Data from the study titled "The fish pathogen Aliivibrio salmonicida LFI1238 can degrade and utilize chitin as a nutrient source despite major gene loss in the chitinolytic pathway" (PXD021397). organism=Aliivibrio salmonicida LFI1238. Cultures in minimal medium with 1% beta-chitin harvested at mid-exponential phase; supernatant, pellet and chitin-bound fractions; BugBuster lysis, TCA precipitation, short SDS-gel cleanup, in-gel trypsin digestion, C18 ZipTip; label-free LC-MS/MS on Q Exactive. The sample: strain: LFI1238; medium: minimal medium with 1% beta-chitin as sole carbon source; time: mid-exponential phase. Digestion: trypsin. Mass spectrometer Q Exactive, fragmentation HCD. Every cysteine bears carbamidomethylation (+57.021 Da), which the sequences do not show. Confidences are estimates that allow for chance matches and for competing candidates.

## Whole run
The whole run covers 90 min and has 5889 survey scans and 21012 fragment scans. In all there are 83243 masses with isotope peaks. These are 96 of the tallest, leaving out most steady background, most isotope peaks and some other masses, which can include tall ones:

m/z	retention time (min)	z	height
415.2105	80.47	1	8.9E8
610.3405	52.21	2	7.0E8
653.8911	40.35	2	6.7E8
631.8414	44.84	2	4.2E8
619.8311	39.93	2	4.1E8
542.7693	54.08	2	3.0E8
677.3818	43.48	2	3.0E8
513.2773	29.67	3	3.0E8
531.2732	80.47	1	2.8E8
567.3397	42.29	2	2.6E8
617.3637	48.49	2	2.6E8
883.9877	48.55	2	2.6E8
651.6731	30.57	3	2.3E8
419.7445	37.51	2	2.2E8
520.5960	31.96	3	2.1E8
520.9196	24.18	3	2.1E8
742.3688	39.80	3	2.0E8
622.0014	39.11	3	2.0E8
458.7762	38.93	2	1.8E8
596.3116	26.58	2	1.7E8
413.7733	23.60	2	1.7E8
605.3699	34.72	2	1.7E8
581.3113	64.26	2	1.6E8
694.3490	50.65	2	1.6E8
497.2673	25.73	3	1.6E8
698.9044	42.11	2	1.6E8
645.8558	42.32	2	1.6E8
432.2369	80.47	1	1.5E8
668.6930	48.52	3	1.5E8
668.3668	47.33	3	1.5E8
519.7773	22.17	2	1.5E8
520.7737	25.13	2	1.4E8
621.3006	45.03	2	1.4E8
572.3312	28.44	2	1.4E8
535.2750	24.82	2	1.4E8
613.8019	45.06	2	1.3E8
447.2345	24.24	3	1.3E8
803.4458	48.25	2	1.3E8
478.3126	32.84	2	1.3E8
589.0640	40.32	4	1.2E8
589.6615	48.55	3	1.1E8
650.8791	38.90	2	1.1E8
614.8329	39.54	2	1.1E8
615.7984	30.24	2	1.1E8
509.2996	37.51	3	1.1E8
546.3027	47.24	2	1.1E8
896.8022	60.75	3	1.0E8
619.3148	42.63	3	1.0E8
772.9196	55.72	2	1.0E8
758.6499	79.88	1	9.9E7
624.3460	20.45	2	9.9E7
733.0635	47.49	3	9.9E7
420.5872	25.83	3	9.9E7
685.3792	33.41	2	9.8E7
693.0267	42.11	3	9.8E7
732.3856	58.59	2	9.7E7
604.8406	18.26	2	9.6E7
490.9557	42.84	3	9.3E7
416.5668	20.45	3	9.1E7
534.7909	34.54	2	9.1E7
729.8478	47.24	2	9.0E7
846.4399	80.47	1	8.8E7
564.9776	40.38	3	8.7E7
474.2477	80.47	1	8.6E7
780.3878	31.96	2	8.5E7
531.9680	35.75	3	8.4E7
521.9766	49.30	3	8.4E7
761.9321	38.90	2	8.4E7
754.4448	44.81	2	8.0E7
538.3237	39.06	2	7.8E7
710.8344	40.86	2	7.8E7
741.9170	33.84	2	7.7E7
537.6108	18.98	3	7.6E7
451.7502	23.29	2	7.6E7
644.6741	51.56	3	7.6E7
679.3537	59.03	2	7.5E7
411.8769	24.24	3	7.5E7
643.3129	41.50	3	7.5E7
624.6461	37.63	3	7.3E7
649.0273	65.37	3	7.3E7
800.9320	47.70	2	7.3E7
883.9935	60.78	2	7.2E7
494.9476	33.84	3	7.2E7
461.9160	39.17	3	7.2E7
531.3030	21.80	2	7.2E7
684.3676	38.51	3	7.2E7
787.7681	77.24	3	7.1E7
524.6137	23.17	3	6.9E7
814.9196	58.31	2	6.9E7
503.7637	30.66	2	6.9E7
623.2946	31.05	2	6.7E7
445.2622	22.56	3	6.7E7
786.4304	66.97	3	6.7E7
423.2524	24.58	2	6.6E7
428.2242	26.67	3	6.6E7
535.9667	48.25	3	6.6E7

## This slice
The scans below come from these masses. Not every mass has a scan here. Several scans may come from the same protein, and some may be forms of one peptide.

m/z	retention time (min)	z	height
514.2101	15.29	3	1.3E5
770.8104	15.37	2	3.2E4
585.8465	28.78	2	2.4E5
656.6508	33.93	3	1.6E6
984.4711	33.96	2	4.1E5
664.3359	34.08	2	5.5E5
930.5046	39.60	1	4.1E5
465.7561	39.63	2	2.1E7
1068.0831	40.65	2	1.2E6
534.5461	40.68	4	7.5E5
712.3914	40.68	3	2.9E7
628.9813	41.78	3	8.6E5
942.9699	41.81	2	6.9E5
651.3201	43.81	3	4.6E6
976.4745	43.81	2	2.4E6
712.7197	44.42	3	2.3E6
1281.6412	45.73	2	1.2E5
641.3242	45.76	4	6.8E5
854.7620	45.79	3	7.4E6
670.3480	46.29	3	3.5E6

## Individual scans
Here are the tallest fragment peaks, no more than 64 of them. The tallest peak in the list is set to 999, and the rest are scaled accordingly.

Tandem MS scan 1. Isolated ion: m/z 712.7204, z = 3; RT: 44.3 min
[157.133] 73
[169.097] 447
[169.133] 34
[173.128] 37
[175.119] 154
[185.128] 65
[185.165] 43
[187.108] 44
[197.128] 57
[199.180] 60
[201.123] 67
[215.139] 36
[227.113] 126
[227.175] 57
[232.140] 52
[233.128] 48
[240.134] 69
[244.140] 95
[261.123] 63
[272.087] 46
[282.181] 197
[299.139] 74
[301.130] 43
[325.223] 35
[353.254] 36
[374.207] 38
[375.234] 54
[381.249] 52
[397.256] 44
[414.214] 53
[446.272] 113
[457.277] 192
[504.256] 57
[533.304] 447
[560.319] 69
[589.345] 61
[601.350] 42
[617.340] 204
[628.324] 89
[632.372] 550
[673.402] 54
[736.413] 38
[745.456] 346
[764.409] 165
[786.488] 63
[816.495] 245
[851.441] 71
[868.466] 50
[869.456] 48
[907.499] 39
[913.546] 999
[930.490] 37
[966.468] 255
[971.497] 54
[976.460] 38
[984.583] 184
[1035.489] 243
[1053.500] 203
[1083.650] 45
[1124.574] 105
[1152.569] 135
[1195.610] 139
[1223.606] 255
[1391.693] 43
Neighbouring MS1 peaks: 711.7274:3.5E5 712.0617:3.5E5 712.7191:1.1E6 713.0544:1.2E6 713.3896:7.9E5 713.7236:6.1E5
Best hit: SRPYLFSN(deam)SVAPAIVSASIR (very high)
Assigned peaks: y9 = 913.546, y6 = 632.372, int AP = 169.097, y5 = 533.304, y7 = 745.456, b8 = 966.468, b11 = 1223.606, y8 = 816.495, b9-H2O = 1035.489, b5 = 617.340, b9 = 1053.500, int PAI = 282.181, y9^2 = 457.277, y10 = 984.583, b6 = 764.409, y1 = 175.119, a11 = 1195.610, b10 = 1152.569, b2-NH3 = 227.113, y4 = 446.272, a10 = 1124.574, b2 = 244.140, int AI-CO = 157.133, b7 = 851.441, int APA = 240.134, int SI = 201.123, int AI = 185.128, int PY = 261.123, a5 = 589.345, b4 = 504.256, y3 = 375.234, int PAIV = 381.249, int PY-CO = 233.128, y11 = 1083.650, int SV = 187.108, b13 = 1391.693, a6 = 736.413, int PYL = 374.207, int SI-CO = 173.128

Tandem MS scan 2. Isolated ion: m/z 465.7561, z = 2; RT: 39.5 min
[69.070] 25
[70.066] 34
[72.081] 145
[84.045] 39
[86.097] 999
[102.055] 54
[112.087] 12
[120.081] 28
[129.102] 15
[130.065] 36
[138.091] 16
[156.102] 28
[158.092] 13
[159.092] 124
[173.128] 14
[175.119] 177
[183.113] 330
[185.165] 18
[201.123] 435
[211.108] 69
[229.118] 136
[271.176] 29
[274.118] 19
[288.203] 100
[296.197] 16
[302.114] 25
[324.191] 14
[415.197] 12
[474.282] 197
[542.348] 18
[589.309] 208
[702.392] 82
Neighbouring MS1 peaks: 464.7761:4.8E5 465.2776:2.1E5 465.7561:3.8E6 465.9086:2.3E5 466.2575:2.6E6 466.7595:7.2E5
Best hit: EVIDWLR (very high)
Assigned peaks: Imm-L/I = 86.097, a2 = 201.123, y4 = 589.309, y3 = 474.282, y1 = 175.119, Imm-V = 72.081, b2 = 229.118, Imm-W = 159.092, y2 = 288.203, y5 = 702.392, b2-H2O = 211.108, a1 = 102.055, Imm-E-H2O = 84.045, y2-NH3 = 271.176, int DW = 302.114, int DW-CO = 274.118, b3-H2O = 324.191, y1-NH3 = 158.092, int IDW = 415.197, Imm-R-NH3 = 112.087

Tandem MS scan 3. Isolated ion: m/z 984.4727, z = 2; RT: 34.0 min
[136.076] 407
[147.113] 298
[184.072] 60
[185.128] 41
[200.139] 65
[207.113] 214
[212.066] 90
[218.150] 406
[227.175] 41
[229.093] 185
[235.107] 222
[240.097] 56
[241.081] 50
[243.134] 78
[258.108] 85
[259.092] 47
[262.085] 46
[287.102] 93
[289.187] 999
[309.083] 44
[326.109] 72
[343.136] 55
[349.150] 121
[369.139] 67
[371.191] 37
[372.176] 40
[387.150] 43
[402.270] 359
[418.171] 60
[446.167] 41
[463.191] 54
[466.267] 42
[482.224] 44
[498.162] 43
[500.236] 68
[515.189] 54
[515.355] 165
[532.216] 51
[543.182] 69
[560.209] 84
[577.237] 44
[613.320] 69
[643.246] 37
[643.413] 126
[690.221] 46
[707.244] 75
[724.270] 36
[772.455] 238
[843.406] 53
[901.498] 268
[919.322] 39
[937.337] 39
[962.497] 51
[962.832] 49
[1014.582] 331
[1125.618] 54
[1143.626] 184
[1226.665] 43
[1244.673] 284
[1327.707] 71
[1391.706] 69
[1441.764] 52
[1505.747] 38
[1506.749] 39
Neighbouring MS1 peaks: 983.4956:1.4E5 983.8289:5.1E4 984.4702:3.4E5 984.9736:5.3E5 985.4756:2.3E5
Best hit: YANNNM(ox)TELEEQLIAAK (very high)
Assigned peaks: y3 = 289.187, Imm-Y = 136.076, y2 = 218.150, y4 = 402.270, y9 = 1014.582, y1 = 147.113, y11 = 1244.673, y8 = 901.498, y7 = 772.455, b2 = 235.107, a2 = 207.113, int NN = 229.093, y10 = 1143.626, y5 = 515.355, y6 = 643.413, b3 = 349.150, int EQ = 258.108, b5-NH3 = 560.209, int EL = 243.134, b6-NH3 = 707.244, y12-CH4SO = 1327.707, y12 = 1391.706, int LEEQ = 500.236, int EEQ-H2O = 369.139, y2-H2O = 200.139, int EQ-H2O = 240.097, int NNN = 343.136, b4 = 463.191, y10-H2O = 1125.618, int EE-H2O = 241.081, int EE = 259.092, int NM(ox) = 262.085, b5 = 577.237, int EEQ = 387.150, y11-H2O = 1226.665, b4-NH3 = 446.167, int IA = 185.128, int LI = 227.175, int ELE = 372.176, b8-NH3 = 937.337, y13+i = 1506.749, y13 = 1505.747, int EQL = 371.191, b6 = 724.270

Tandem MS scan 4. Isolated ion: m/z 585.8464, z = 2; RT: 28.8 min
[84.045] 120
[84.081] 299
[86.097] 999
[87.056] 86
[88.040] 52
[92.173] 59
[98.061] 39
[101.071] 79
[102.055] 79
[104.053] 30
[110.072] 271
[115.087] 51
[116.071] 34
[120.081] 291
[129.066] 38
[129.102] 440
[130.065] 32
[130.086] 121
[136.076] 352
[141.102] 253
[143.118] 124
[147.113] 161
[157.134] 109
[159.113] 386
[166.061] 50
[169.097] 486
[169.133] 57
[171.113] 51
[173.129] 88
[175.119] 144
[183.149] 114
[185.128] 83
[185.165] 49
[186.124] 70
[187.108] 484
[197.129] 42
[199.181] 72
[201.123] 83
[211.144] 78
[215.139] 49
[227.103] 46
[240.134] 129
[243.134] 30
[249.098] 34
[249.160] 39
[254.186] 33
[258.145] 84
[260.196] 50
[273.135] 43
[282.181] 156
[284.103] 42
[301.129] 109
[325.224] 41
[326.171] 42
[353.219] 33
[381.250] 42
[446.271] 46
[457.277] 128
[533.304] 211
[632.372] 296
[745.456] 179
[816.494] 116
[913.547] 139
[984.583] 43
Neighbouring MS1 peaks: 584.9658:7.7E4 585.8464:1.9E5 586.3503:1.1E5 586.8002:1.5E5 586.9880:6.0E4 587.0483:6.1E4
Compared with scan 1, the neutral mass is about 965.46 Da lighter. Recurring here: scan 1's y4, y5, y6, y7, y8, y9, y9^2 and y10. Moved by the same mass: scan 1's b10 to 187.108 (b2 here), b11 to 258.145 (b3 here).
Best hit: SVAPAIVSASIR (very high)
Assigned peaks: Imm-L/I = 86.097, b2-H2O = 169.097, b2 = 187.108, a2 = 159.113, y6 = 632.372, y5 = 533.304, y7 = 745.456, int PAI = 282.181, y1 = 175.119, y9 = 913.547, b3-H2O = 240.134, y9^2 = 457.277, int VA-CO = 143.118, y8 = 816.494, int AI-CO = 157.134, int SI-CO = 173.129, b3 = 258.145, int AI = 185.128, int SI = 201.123, int VA = 171.113, y4 = 446.271, y10 = 984.583, int PAIV = 381.250, int APAI = 353.219

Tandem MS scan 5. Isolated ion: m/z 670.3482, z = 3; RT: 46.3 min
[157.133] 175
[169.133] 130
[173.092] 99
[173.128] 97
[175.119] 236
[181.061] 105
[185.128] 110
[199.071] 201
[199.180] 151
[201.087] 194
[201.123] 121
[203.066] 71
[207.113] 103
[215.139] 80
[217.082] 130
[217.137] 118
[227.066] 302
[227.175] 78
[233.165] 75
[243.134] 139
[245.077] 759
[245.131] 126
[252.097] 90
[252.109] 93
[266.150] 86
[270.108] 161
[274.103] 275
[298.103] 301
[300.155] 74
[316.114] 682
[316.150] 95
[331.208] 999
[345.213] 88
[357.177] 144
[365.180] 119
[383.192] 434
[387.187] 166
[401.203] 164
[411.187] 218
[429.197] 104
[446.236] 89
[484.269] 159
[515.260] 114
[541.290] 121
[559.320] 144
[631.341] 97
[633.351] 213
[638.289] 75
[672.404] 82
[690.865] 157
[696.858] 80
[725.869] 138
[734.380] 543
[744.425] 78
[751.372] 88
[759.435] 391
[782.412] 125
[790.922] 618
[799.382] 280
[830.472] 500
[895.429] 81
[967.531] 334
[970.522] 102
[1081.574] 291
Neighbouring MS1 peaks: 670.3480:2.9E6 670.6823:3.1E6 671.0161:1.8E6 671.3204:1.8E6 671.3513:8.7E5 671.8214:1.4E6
Best hit: EDAIISDALNHASIIDGVR (very high)
Assigned peaks: y3 = 331.208, b2 = 245.077, b3 = 316.114, y15^2 = 790.922, y14^2 = 734.380, y8 = 830.472, y7 = 759.435, y9 = 967.531, b2-H2O = 227.066, b3-H2O = 298.103, y10 = 1081.574, int SDA = 274.103, y1 = 175.119, b4-H2O = 411.187, y12^2 = 633.351, int AI-CO = 157.133, int ISDA = 387.187, a4 = 401.203, y9^2 = 484.269, y13^2 = 690.865, int II-CO = 199.180, y5 = 559.320, a2 = 217.082, y10^2 = 541.290, int IS = 201.123, int AI = 185.128, b4 = 429.197, int IS-CO = 173.128, int ISD = 316.150, int NH = 252.109, y4 = 446.236, y6 = 672.404, int II = 227.175, int DAI = 300.155, int SD = 203.066

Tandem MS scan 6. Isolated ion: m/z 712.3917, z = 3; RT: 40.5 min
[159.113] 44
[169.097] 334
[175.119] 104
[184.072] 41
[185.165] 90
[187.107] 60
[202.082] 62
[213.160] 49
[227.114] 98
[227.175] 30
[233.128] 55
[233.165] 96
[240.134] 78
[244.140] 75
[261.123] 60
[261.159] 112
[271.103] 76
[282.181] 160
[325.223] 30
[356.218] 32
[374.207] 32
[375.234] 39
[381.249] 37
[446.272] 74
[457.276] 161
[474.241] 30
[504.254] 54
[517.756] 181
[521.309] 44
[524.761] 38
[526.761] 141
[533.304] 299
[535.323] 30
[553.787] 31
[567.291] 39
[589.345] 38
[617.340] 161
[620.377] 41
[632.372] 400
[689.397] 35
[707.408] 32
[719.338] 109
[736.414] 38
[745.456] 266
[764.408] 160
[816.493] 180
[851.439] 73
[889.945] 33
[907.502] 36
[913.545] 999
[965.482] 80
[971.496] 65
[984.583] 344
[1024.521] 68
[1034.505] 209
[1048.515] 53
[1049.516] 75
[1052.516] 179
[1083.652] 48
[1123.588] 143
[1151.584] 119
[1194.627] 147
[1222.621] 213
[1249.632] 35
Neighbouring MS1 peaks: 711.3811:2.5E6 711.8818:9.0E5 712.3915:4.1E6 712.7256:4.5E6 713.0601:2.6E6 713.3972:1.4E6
Compared with scan 1, the neutral mass is about 0.99 Da lighter. Shared peaks include scan 1's y5, y6, y7, y8, y9, y9^2, y10 and y11. Shifted by that mass: scan 1's b8 to 965.482, b9 to 1052.516, b10 to 1151.584, b11 to 1222.621.
Best hit: SRPYLFSNSVAPAIVSASIR (very high)
Assigned peaks: y9 = 913.545, y6 = 632.372, y10 = 984.583, int AP = 169.097, y5 = 533.304, y7 = 745.456, b11 = 1222.621, b9-H2O = 1034.505, b9-H2O^2 = 517.756, y8 = 816.493, b9 = 1052.516, b5 = 617.340, y9^2 = 457.276, b6 = 764.408, int PAI = 282.181, a11 = 1194.627, a10 = 1123.588, b9^2 = 526.761, b10 = 1151.584, int LF = 261.159, y1 = 175.119, b2-NH3 = 227.114, int LF-CO = 233.165, int IV-CO = 185.165, b8 = 965.482, int APA = 240.134, b2 = 244.140, y4 = 446.272, b7 = 851.439, a9 = 1024.521, int SN = 202.082, int PY = 261.123, int SV = 187.107, int PY-CO = 233.128, b4 = 504.254, int IV = 213.160, y11 = 1083.652, int SV-CO = 159.113, int SN-H2O = 184.072, b10-H2O^2 = 567.291, y3 = 375.234, a6 = 736.414, a5 = 589.345, int PAIV = 381.249, int PYL = 374.207, b8-H2O^2 = 474.241

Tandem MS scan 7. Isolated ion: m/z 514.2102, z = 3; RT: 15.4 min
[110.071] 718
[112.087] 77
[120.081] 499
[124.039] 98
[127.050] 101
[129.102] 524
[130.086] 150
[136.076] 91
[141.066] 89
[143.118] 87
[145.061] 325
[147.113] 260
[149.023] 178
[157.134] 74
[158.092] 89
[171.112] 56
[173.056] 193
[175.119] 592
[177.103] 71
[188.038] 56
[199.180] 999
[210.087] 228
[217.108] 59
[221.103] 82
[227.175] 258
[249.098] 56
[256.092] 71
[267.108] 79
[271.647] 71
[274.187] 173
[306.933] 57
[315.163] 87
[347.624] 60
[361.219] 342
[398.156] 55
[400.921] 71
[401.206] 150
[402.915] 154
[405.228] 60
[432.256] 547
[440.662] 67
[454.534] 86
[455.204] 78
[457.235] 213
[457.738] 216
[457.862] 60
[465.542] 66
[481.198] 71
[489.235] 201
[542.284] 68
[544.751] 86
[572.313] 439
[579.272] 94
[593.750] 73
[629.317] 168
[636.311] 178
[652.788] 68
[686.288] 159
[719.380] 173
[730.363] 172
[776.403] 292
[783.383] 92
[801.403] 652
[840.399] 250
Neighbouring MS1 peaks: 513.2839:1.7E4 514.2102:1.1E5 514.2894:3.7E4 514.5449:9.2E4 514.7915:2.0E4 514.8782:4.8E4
Best hit: DGM(ox)DEHGFGM(ox)ASVR (very high)
Assigned peaks: Imm-H = 110.071, y1 = 175.119, y4 = 432.256, Imm-F = 120.081, y6-CH4SO = 572.313, y3 = 361.219, a2 = 145.061, y8-CH4SO = 776.403, y8 = 840.399, y9-CH4SO^2+i = 457.738, y9-CH4SO^2 = 457.235, y9^2 = 489.235, b2 = 173.056, y6 = 636.311, y7-CH4SO = 719.380, y2 = 274.187, y7 = 783.383, y1-NH3 = 158.092, y10-H2O^2 = 544.751, Imm-R-NH3 = 112.087, b3-CH4SO = 256.092
Probable second peptide in the scan: LIATSHMVR (2+, m/z 514.29): b2 = 227.175, y3 = 405.228, y4 = 542.284, y5 = 629.317, y6 = 730.363, y7 = 801.403

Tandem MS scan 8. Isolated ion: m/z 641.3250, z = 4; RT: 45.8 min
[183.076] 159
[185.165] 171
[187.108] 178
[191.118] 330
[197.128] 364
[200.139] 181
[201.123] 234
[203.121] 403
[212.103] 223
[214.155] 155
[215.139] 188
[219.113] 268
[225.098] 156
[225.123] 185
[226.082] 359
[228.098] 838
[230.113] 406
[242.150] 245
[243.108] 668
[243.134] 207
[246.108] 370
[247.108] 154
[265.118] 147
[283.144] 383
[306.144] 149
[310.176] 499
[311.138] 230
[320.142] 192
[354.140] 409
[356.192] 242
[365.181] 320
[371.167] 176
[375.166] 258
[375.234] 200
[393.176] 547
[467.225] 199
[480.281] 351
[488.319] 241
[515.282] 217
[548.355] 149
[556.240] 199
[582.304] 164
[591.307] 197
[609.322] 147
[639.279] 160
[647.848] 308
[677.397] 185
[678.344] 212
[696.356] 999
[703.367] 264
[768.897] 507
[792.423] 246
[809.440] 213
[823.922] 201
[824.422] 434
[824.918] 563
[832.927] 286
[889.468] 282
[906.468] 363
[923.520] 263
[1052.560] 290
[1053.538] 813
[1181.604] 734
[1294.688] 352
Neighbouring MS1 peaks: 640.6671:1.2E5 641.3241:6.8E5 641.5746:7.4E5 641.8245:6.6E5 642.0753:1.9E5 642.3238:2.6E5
Best hit: SSAFYTQIQNQIEEVKSEGLYK (very high)
Assigned peaks: y6 = 696.356, b3-H2O = 228.098, y10 = 1181.604, int QN = 243.108, b4 = 393.176, y13^2 = 768.897, y2 = 310.176, int TQ = 230.113, int FY-CO = 283.144, b3 = 246.108, y11 = 1294.688, y4 = 480.281, int AF-CO = 191.118, a4 = 365.181, y11^2 = 647.848, y9 = 1052.560, y14^2 = 832.927, y15^2 = 889.468, int AF = 219.113, y12-NH3^2 = 703.367, y8 = 923.520, b4-H2O = 375.166, int QI = 242.150, int IQN = 356.192, int FY = 311.138, int TQ-H2O = 212.103, y6-H2O = 678.344, int IE = 243.134, y14-H2O^2 = 823.922, b5 = 556.240, y10^2 = 591.307, int IE-CO = 215.139, int IE-H2O = 225.123, int QNQ = 371.167, y10-H2O^2 = 582.304, b6-H2O = 639.279, int QI-CO = 214.155, int YT-H2O = 247.108, int SAF = 306.144, y5 = 609.322, int YT = 265.118

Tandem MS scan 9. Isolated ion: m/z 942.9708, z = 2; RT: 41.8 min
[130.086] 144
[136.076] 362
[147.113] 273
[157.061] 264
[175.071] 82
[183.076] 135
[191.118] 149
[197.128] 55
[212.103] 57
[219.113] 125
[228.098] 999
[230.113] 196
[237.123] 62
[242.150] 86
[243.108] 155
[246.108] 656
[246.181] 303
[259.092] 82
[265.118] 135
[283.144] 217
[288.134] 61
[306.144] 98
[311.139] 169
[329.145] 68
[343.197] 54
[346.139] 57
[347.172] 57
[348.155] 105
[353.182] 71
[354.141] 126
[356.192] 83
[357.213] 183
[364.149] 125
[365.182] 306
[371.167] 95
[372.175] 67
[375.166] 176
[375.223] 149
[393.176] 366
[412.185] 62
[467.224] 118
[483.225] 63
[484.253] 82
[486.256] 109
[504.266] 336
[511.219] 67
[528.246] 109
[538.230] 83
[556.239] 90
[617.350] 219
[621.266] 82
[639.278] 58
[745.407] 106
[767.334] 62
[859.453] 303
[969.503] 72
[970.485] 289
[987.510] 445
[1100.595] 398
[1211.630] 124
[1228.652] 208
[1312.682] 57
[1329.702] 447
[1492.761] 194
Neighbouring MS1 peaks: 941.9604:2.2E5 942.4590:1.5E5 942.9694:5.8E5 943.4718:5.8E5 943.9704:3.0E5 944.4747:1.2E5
Against scan 8, the neutral mass is about 677.34 Da lighter. The peaks in common include that scan's b3, b4 and b5. Moved by the same mass: scan 8's y8 to 246.181 (y2 here), y9 to 375.223 (y3 here), y10 to 504.266 (y4 here), y11 to 617.350 (y5 here).
Best hit: SSAFYTQIQNQIEEVK (very high)
Assigned peaks: b3-H2O = 228.098, b3 = 246.108, y11 = 1329.702, y8 = 987.510, y9 = 1100.595, b4 = 393.176, Imm-Y = 136.076, y4 = 504.266, a4 = 365.182, y2 = 246.181, y7 = 859.453, y8-NH3 = 970.485, y1 = 147.113, b2-H2O = 157.061, y5 = 617.350, int FY-CO = 283.144, y10 = 1228.652, int TQ = 230.113, y12 = 1492.761, y3-H2O = 357.213, b4-H2O = 375.166, int FY = 311.139, int QN = 243.108, y3 = 375.223, int AF-CO = 191.118, y1-NH3 = 130.086, int YT = 265.118, int AF = 219.113, y10-NH3 = 1211.630, y4-H2O = 486.256, a5 = 528.246, y6 = 745.407, int SAF = 306.144, int QNQ = 371.167, b5 = 556.239, int QI = 242.150, int IQN = 356.192, b5-H2O = 538.230, int EE = 259.092, b2 = 175.071, int QIQN = 484.253, y8-H2O = 969.503, int IEE = 372.175, int AFYT = 483.225, int FYT = 412.185, int YT-CO = 237.123, b7-H2O = 767.334, int SAF-H2O = 288.134, b6-H2O = 639.278, int TQ-H2O = 212.103, y11-NH3 = 1312.682, int TQI = 343.197

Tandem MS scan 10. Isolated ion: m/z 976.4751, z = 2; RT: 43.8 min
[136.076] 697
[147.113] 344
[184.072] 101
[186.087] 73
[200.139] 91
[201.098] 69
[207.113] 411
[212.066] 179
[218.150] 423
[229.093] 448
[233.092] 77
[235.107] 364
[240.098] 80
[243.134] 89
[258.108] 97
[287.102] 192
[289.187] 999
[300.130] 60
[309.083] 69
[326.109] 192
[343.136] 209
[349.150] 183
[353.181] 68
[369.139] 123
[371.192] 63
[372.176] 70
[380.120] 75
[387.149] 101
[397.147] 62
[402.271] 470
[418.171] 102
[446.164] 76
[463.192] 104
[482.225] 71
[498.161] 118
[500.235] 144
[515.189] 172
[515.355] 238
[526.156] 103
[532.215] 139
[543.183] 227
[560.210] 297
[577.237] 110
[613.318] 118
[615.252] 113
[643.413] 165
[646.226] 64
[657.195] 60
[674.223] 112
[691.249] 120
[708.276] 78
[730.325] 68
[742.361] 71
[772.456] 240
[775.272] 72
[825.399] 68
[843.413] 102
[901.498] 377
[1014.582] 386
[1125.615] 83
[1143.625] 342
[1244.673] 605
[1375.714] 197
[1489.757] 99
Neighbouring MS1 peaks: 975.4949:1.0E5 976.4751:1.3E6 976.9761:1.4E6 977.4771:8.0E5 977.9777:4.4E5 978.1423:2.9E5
Against scan 3, this peptide measures about 16.00 Da lighter. The peaks in common include that scan's y4, y5, y6, y7, y8, y9, y10 and y11. Shifted by that mass: scan 3's b6 to 708.276, y12 to 1375.714, y13 to 1489.757.
Best hit: YANNNMTELEEQLIAAK (very high)
Assigned peaks: y3 = 289.187, Imm-Y = 136.076, y11 = 1244.673, y4 = 402.271, int NN = 229.093, y2 = 218.150, a2 = 207.113, y9 = 1014.582, y8 = 901.498, b2 = 235.107, y1 = 147.113, y10 = 1143.625, b5-NH3 = 560.210, y7 = 772.456, y5 = 515.355, int NNN = 343.136, y12 = 1375.714, b3 = 349.150, y6 = 643.413, int LEEQ = 500.235, int EEQ-H2O = 369.139, b6-NH3 = 691.249, b5 = 577.237, b4 = 463.192, int EEQ = 387.149, y13 = 1489.757, int EQ = 258.108, y2-H2O = 200.139, int EL = 243.134, y10-H2O = 1125.615, int EQ-H2O = 240.098, b6 = 708.276, b4-NH3 = 446.164, int AN = 186.087, int ELE = 372.176, int NN-CO = 201.098, int EQL-H2O = 353.181, int EQL = 371.192, int ANN = 300.130

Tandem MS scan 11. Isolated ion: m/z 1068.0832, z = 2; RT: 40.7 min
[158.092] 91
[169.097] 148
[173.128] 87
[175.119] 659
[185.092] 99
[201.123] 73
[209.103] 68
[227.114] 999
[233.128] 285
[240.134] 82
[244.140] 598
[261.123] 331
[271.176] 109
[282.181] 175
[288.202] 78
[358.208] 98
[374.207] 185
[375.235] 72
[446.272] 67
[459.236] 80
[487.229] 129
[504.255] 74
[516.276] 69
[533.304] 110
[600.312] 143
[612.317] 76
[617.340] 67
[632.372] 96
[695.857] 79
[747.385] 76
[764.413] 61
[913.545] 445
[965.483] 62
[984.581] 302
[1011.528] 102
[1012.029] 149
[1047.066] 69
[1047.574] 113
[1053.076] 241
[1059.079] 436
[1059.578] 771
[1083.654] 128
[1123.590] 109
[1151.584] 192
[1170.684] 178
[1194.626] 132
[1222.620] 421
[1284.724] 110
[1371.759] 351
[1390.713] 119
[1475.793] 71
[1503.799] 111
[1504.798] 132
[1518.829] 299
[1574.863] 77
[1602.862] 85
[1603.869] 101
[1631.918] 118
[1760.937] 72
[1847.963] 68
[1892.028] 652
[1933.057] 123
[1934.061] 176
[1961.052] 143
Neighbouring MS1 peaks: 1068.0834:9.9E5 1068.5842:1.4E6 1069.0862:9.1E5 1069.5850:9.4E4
Same neutral mass as scan 6, in a different charge state and at about the same time. Recurring here: scan 6's y1, y3, y4, y5, y6, y9, y10 and y11.
Best hit: SRPYLFSNSVAPAIVSASIR (very high)
Assigned peaks: b2-NH3 = 227.114, parent-NH3^2 = 1059.578, y1 = 175.119, y18 = 1892.028, b2 = 244.140, y9 = 913.545, parent-H2O^2 = 1059.079, b11 = 1222.620, y14 = 1371.759, int PY = 261.123, y10 = 984.581, y15 = 1518.829, int PY-CO = 233.128, b10 = 1151.584, int PYL = 374.207, y12 = 1170.684, a19+i = 1934.061, int PAI = 282.181, int AP = 169.097, b19 = 1961.052, b5-NH3 = 600.312, a11 = 1194.626, b14+i = 1504.798, b4-NH3 = 487.229, y11 = 1083.654, a19 = 1933.057, b13 = 1390.713, y16 = 1631.918, b14 = 1503.799, y5 = 533.304, y13 = 1284.724, y2-NH3 = 271.176, a10 = 1123.590, b15+i = 1603.869, y3-NH3 = 358.208, y6 = 632.372, y1-NH3 = 158.092, int SI-CO = 173.128, b15 = 1602.862, int APA = 240.134, b13^2 = 695.857, y2 = 288.202, a15 = 1574.863, b6-NH3 = 747.385, b4 = 504.255, int SI = 201.123, b17 = 1760.937, y3 = 375.235, a14 = 1475.793, y5-NH3 = 516.276, b18 = 1847.963, b5 = 617.340, y4 = 446.272, b8 = 965.483, b6 = 764.413

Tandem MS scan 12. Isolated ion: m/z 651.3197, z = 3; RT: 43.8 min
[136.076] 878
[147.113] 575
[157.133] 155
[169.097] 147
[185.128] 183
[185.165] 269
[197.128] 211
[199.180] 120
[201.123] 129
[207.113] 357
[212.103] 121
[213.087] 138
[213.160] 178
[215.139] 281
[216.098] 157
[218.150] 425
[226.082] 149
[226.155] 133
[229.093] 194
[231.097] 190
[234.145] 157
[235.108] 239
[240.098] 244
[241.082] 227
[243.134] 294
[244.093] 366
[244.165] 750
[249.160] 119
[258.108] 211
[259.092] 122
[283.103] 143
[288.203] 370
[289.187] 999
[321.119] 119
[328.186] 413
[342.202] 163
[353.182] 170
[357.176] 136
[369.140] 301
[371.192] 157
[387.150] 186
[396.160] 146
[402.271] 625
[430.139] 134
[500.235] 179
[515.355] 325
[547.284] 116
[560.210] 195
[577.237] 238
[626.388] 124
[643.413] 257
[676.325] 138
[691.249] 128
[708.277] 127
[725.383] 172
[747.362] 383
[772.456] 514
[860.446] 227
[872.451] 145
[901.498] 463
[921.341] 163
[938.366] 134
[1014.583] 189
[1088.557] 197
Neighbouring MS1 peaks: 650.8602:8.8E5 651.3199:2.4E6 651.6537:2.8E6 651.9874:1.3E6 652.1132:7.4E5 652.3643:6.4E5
Same neutral mass as scan 10, at another charge and at about the same time. Recurring here: scan 10's y2, y3, y4, y5, y6, y7, y8 and y9.
Best hit: YANNNMTELEEQLIAAK (very high)
Assigned peaks: y3 = 289.187, Imm-Y = 136.076, y4 = 402.271, y1 = 147.113, y7 = 772.456, y8 = 901.498, y2 = 218.150, a2 = 207.113, y5 = 515.355, int EEQ-H2O = 369.140, int EL = 243.134, int EL-CO = 215.139, y6 = 643.413, int EQ-H2O = 240.098, b2 = 235.108, b5 = 577.237, int EE-H2O = 241.082, int EQ = 258.108, b5-NH3 = 560.210, int NN = 229.093, int TE = 231.097, y9 = 1014.583, int EEQ = 387.150, int IA = 185.128, int LEEQ = 500.235, int EQL-H2O = 353.182, b8-NH3 = 921.341, int EQL = 371.192, int IA-CO = 157.133, int TE-H2O = 213.087, b8 = 938.366, y2-NH3 = 201.123, b6-NH3 = 691.249, b6 = 708.277, y6-NH3 = 626.388, int EE = 259.092
Probable second peptide in the scan: VLDLLAESGDLR (2+, m/z 650.86): b2 = 213.160, y2 = 288.203, b3 = 328.186, y5 = 547.284, y6 = 676.325, y7 = 747.362, y8 = 860.446, y10 = 1088.557

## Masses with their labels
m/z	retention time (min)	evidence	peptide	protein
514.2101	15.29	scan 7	DGM(ox)DEHGFGM(ox)ASVR	kbl
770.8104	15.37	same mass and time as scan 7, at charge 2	DGM(ox)DEHGFGM(ox)ASVR	kbl
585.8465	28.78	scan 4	SVAPAIVSASIR	kbl
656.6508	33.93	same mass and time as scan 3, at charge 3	YANNNM(ox)TELEEQLIAAK	kbl
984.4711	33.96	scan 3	YANNNM(ox)TELEEQLIAAK	kbl
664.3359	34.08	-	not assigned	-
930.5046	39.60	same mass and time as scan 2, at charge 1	EVIDWLR	kbl
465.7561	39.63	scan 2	EVIDWLR	kbl
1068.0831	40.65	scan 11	SRPYLFSNSVAPAIVSASIR	kbl
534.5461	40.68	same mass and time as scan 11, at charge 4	SRPYLFSNSVAPAIVSASIR	kbl
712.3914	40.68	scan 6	SRPYLFSNSVAPAIVSASIR	kbl
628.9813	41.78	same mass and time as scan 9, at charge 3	SSAFYTQIQNQIEEVK	kbl
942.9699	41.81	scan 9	SSAFYTQIQNQIEEVK	kbl
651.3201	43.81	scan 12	YANNNMTELEEQLIAAK	kbl
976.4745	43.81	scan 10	YANNNMTELEEQLIAAK	kbl
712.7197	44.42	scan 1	SRPYLFSN(deam)SVAPAIVSASIR	kbl
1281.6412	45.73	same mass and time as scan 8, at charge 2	SSAFYTQIQNQIEEVKSEGLYK	kbl
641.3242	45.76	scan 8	SSAFYTQIQNQIEEVKSEGLYK	kbl
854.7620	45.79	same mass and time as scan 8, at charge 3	SSAFYTQIQNQIEEVKSEGLYK	kbl
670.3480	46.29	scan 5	EDAIISDALNHASIIDGVR	kbl

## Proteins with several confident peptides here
- Scans 1, 2, 3, 4, 5, 6, 7, 8, 9, 10, 11 and 12: 8 peptides of 2-amino-3-ketobutyrate coenzyme A ligase (kbl, B6ESA3). These scans cover residues 2-23, 67-80, 126-144, 153-169, 259-265 and 268-287 of its 398 residues.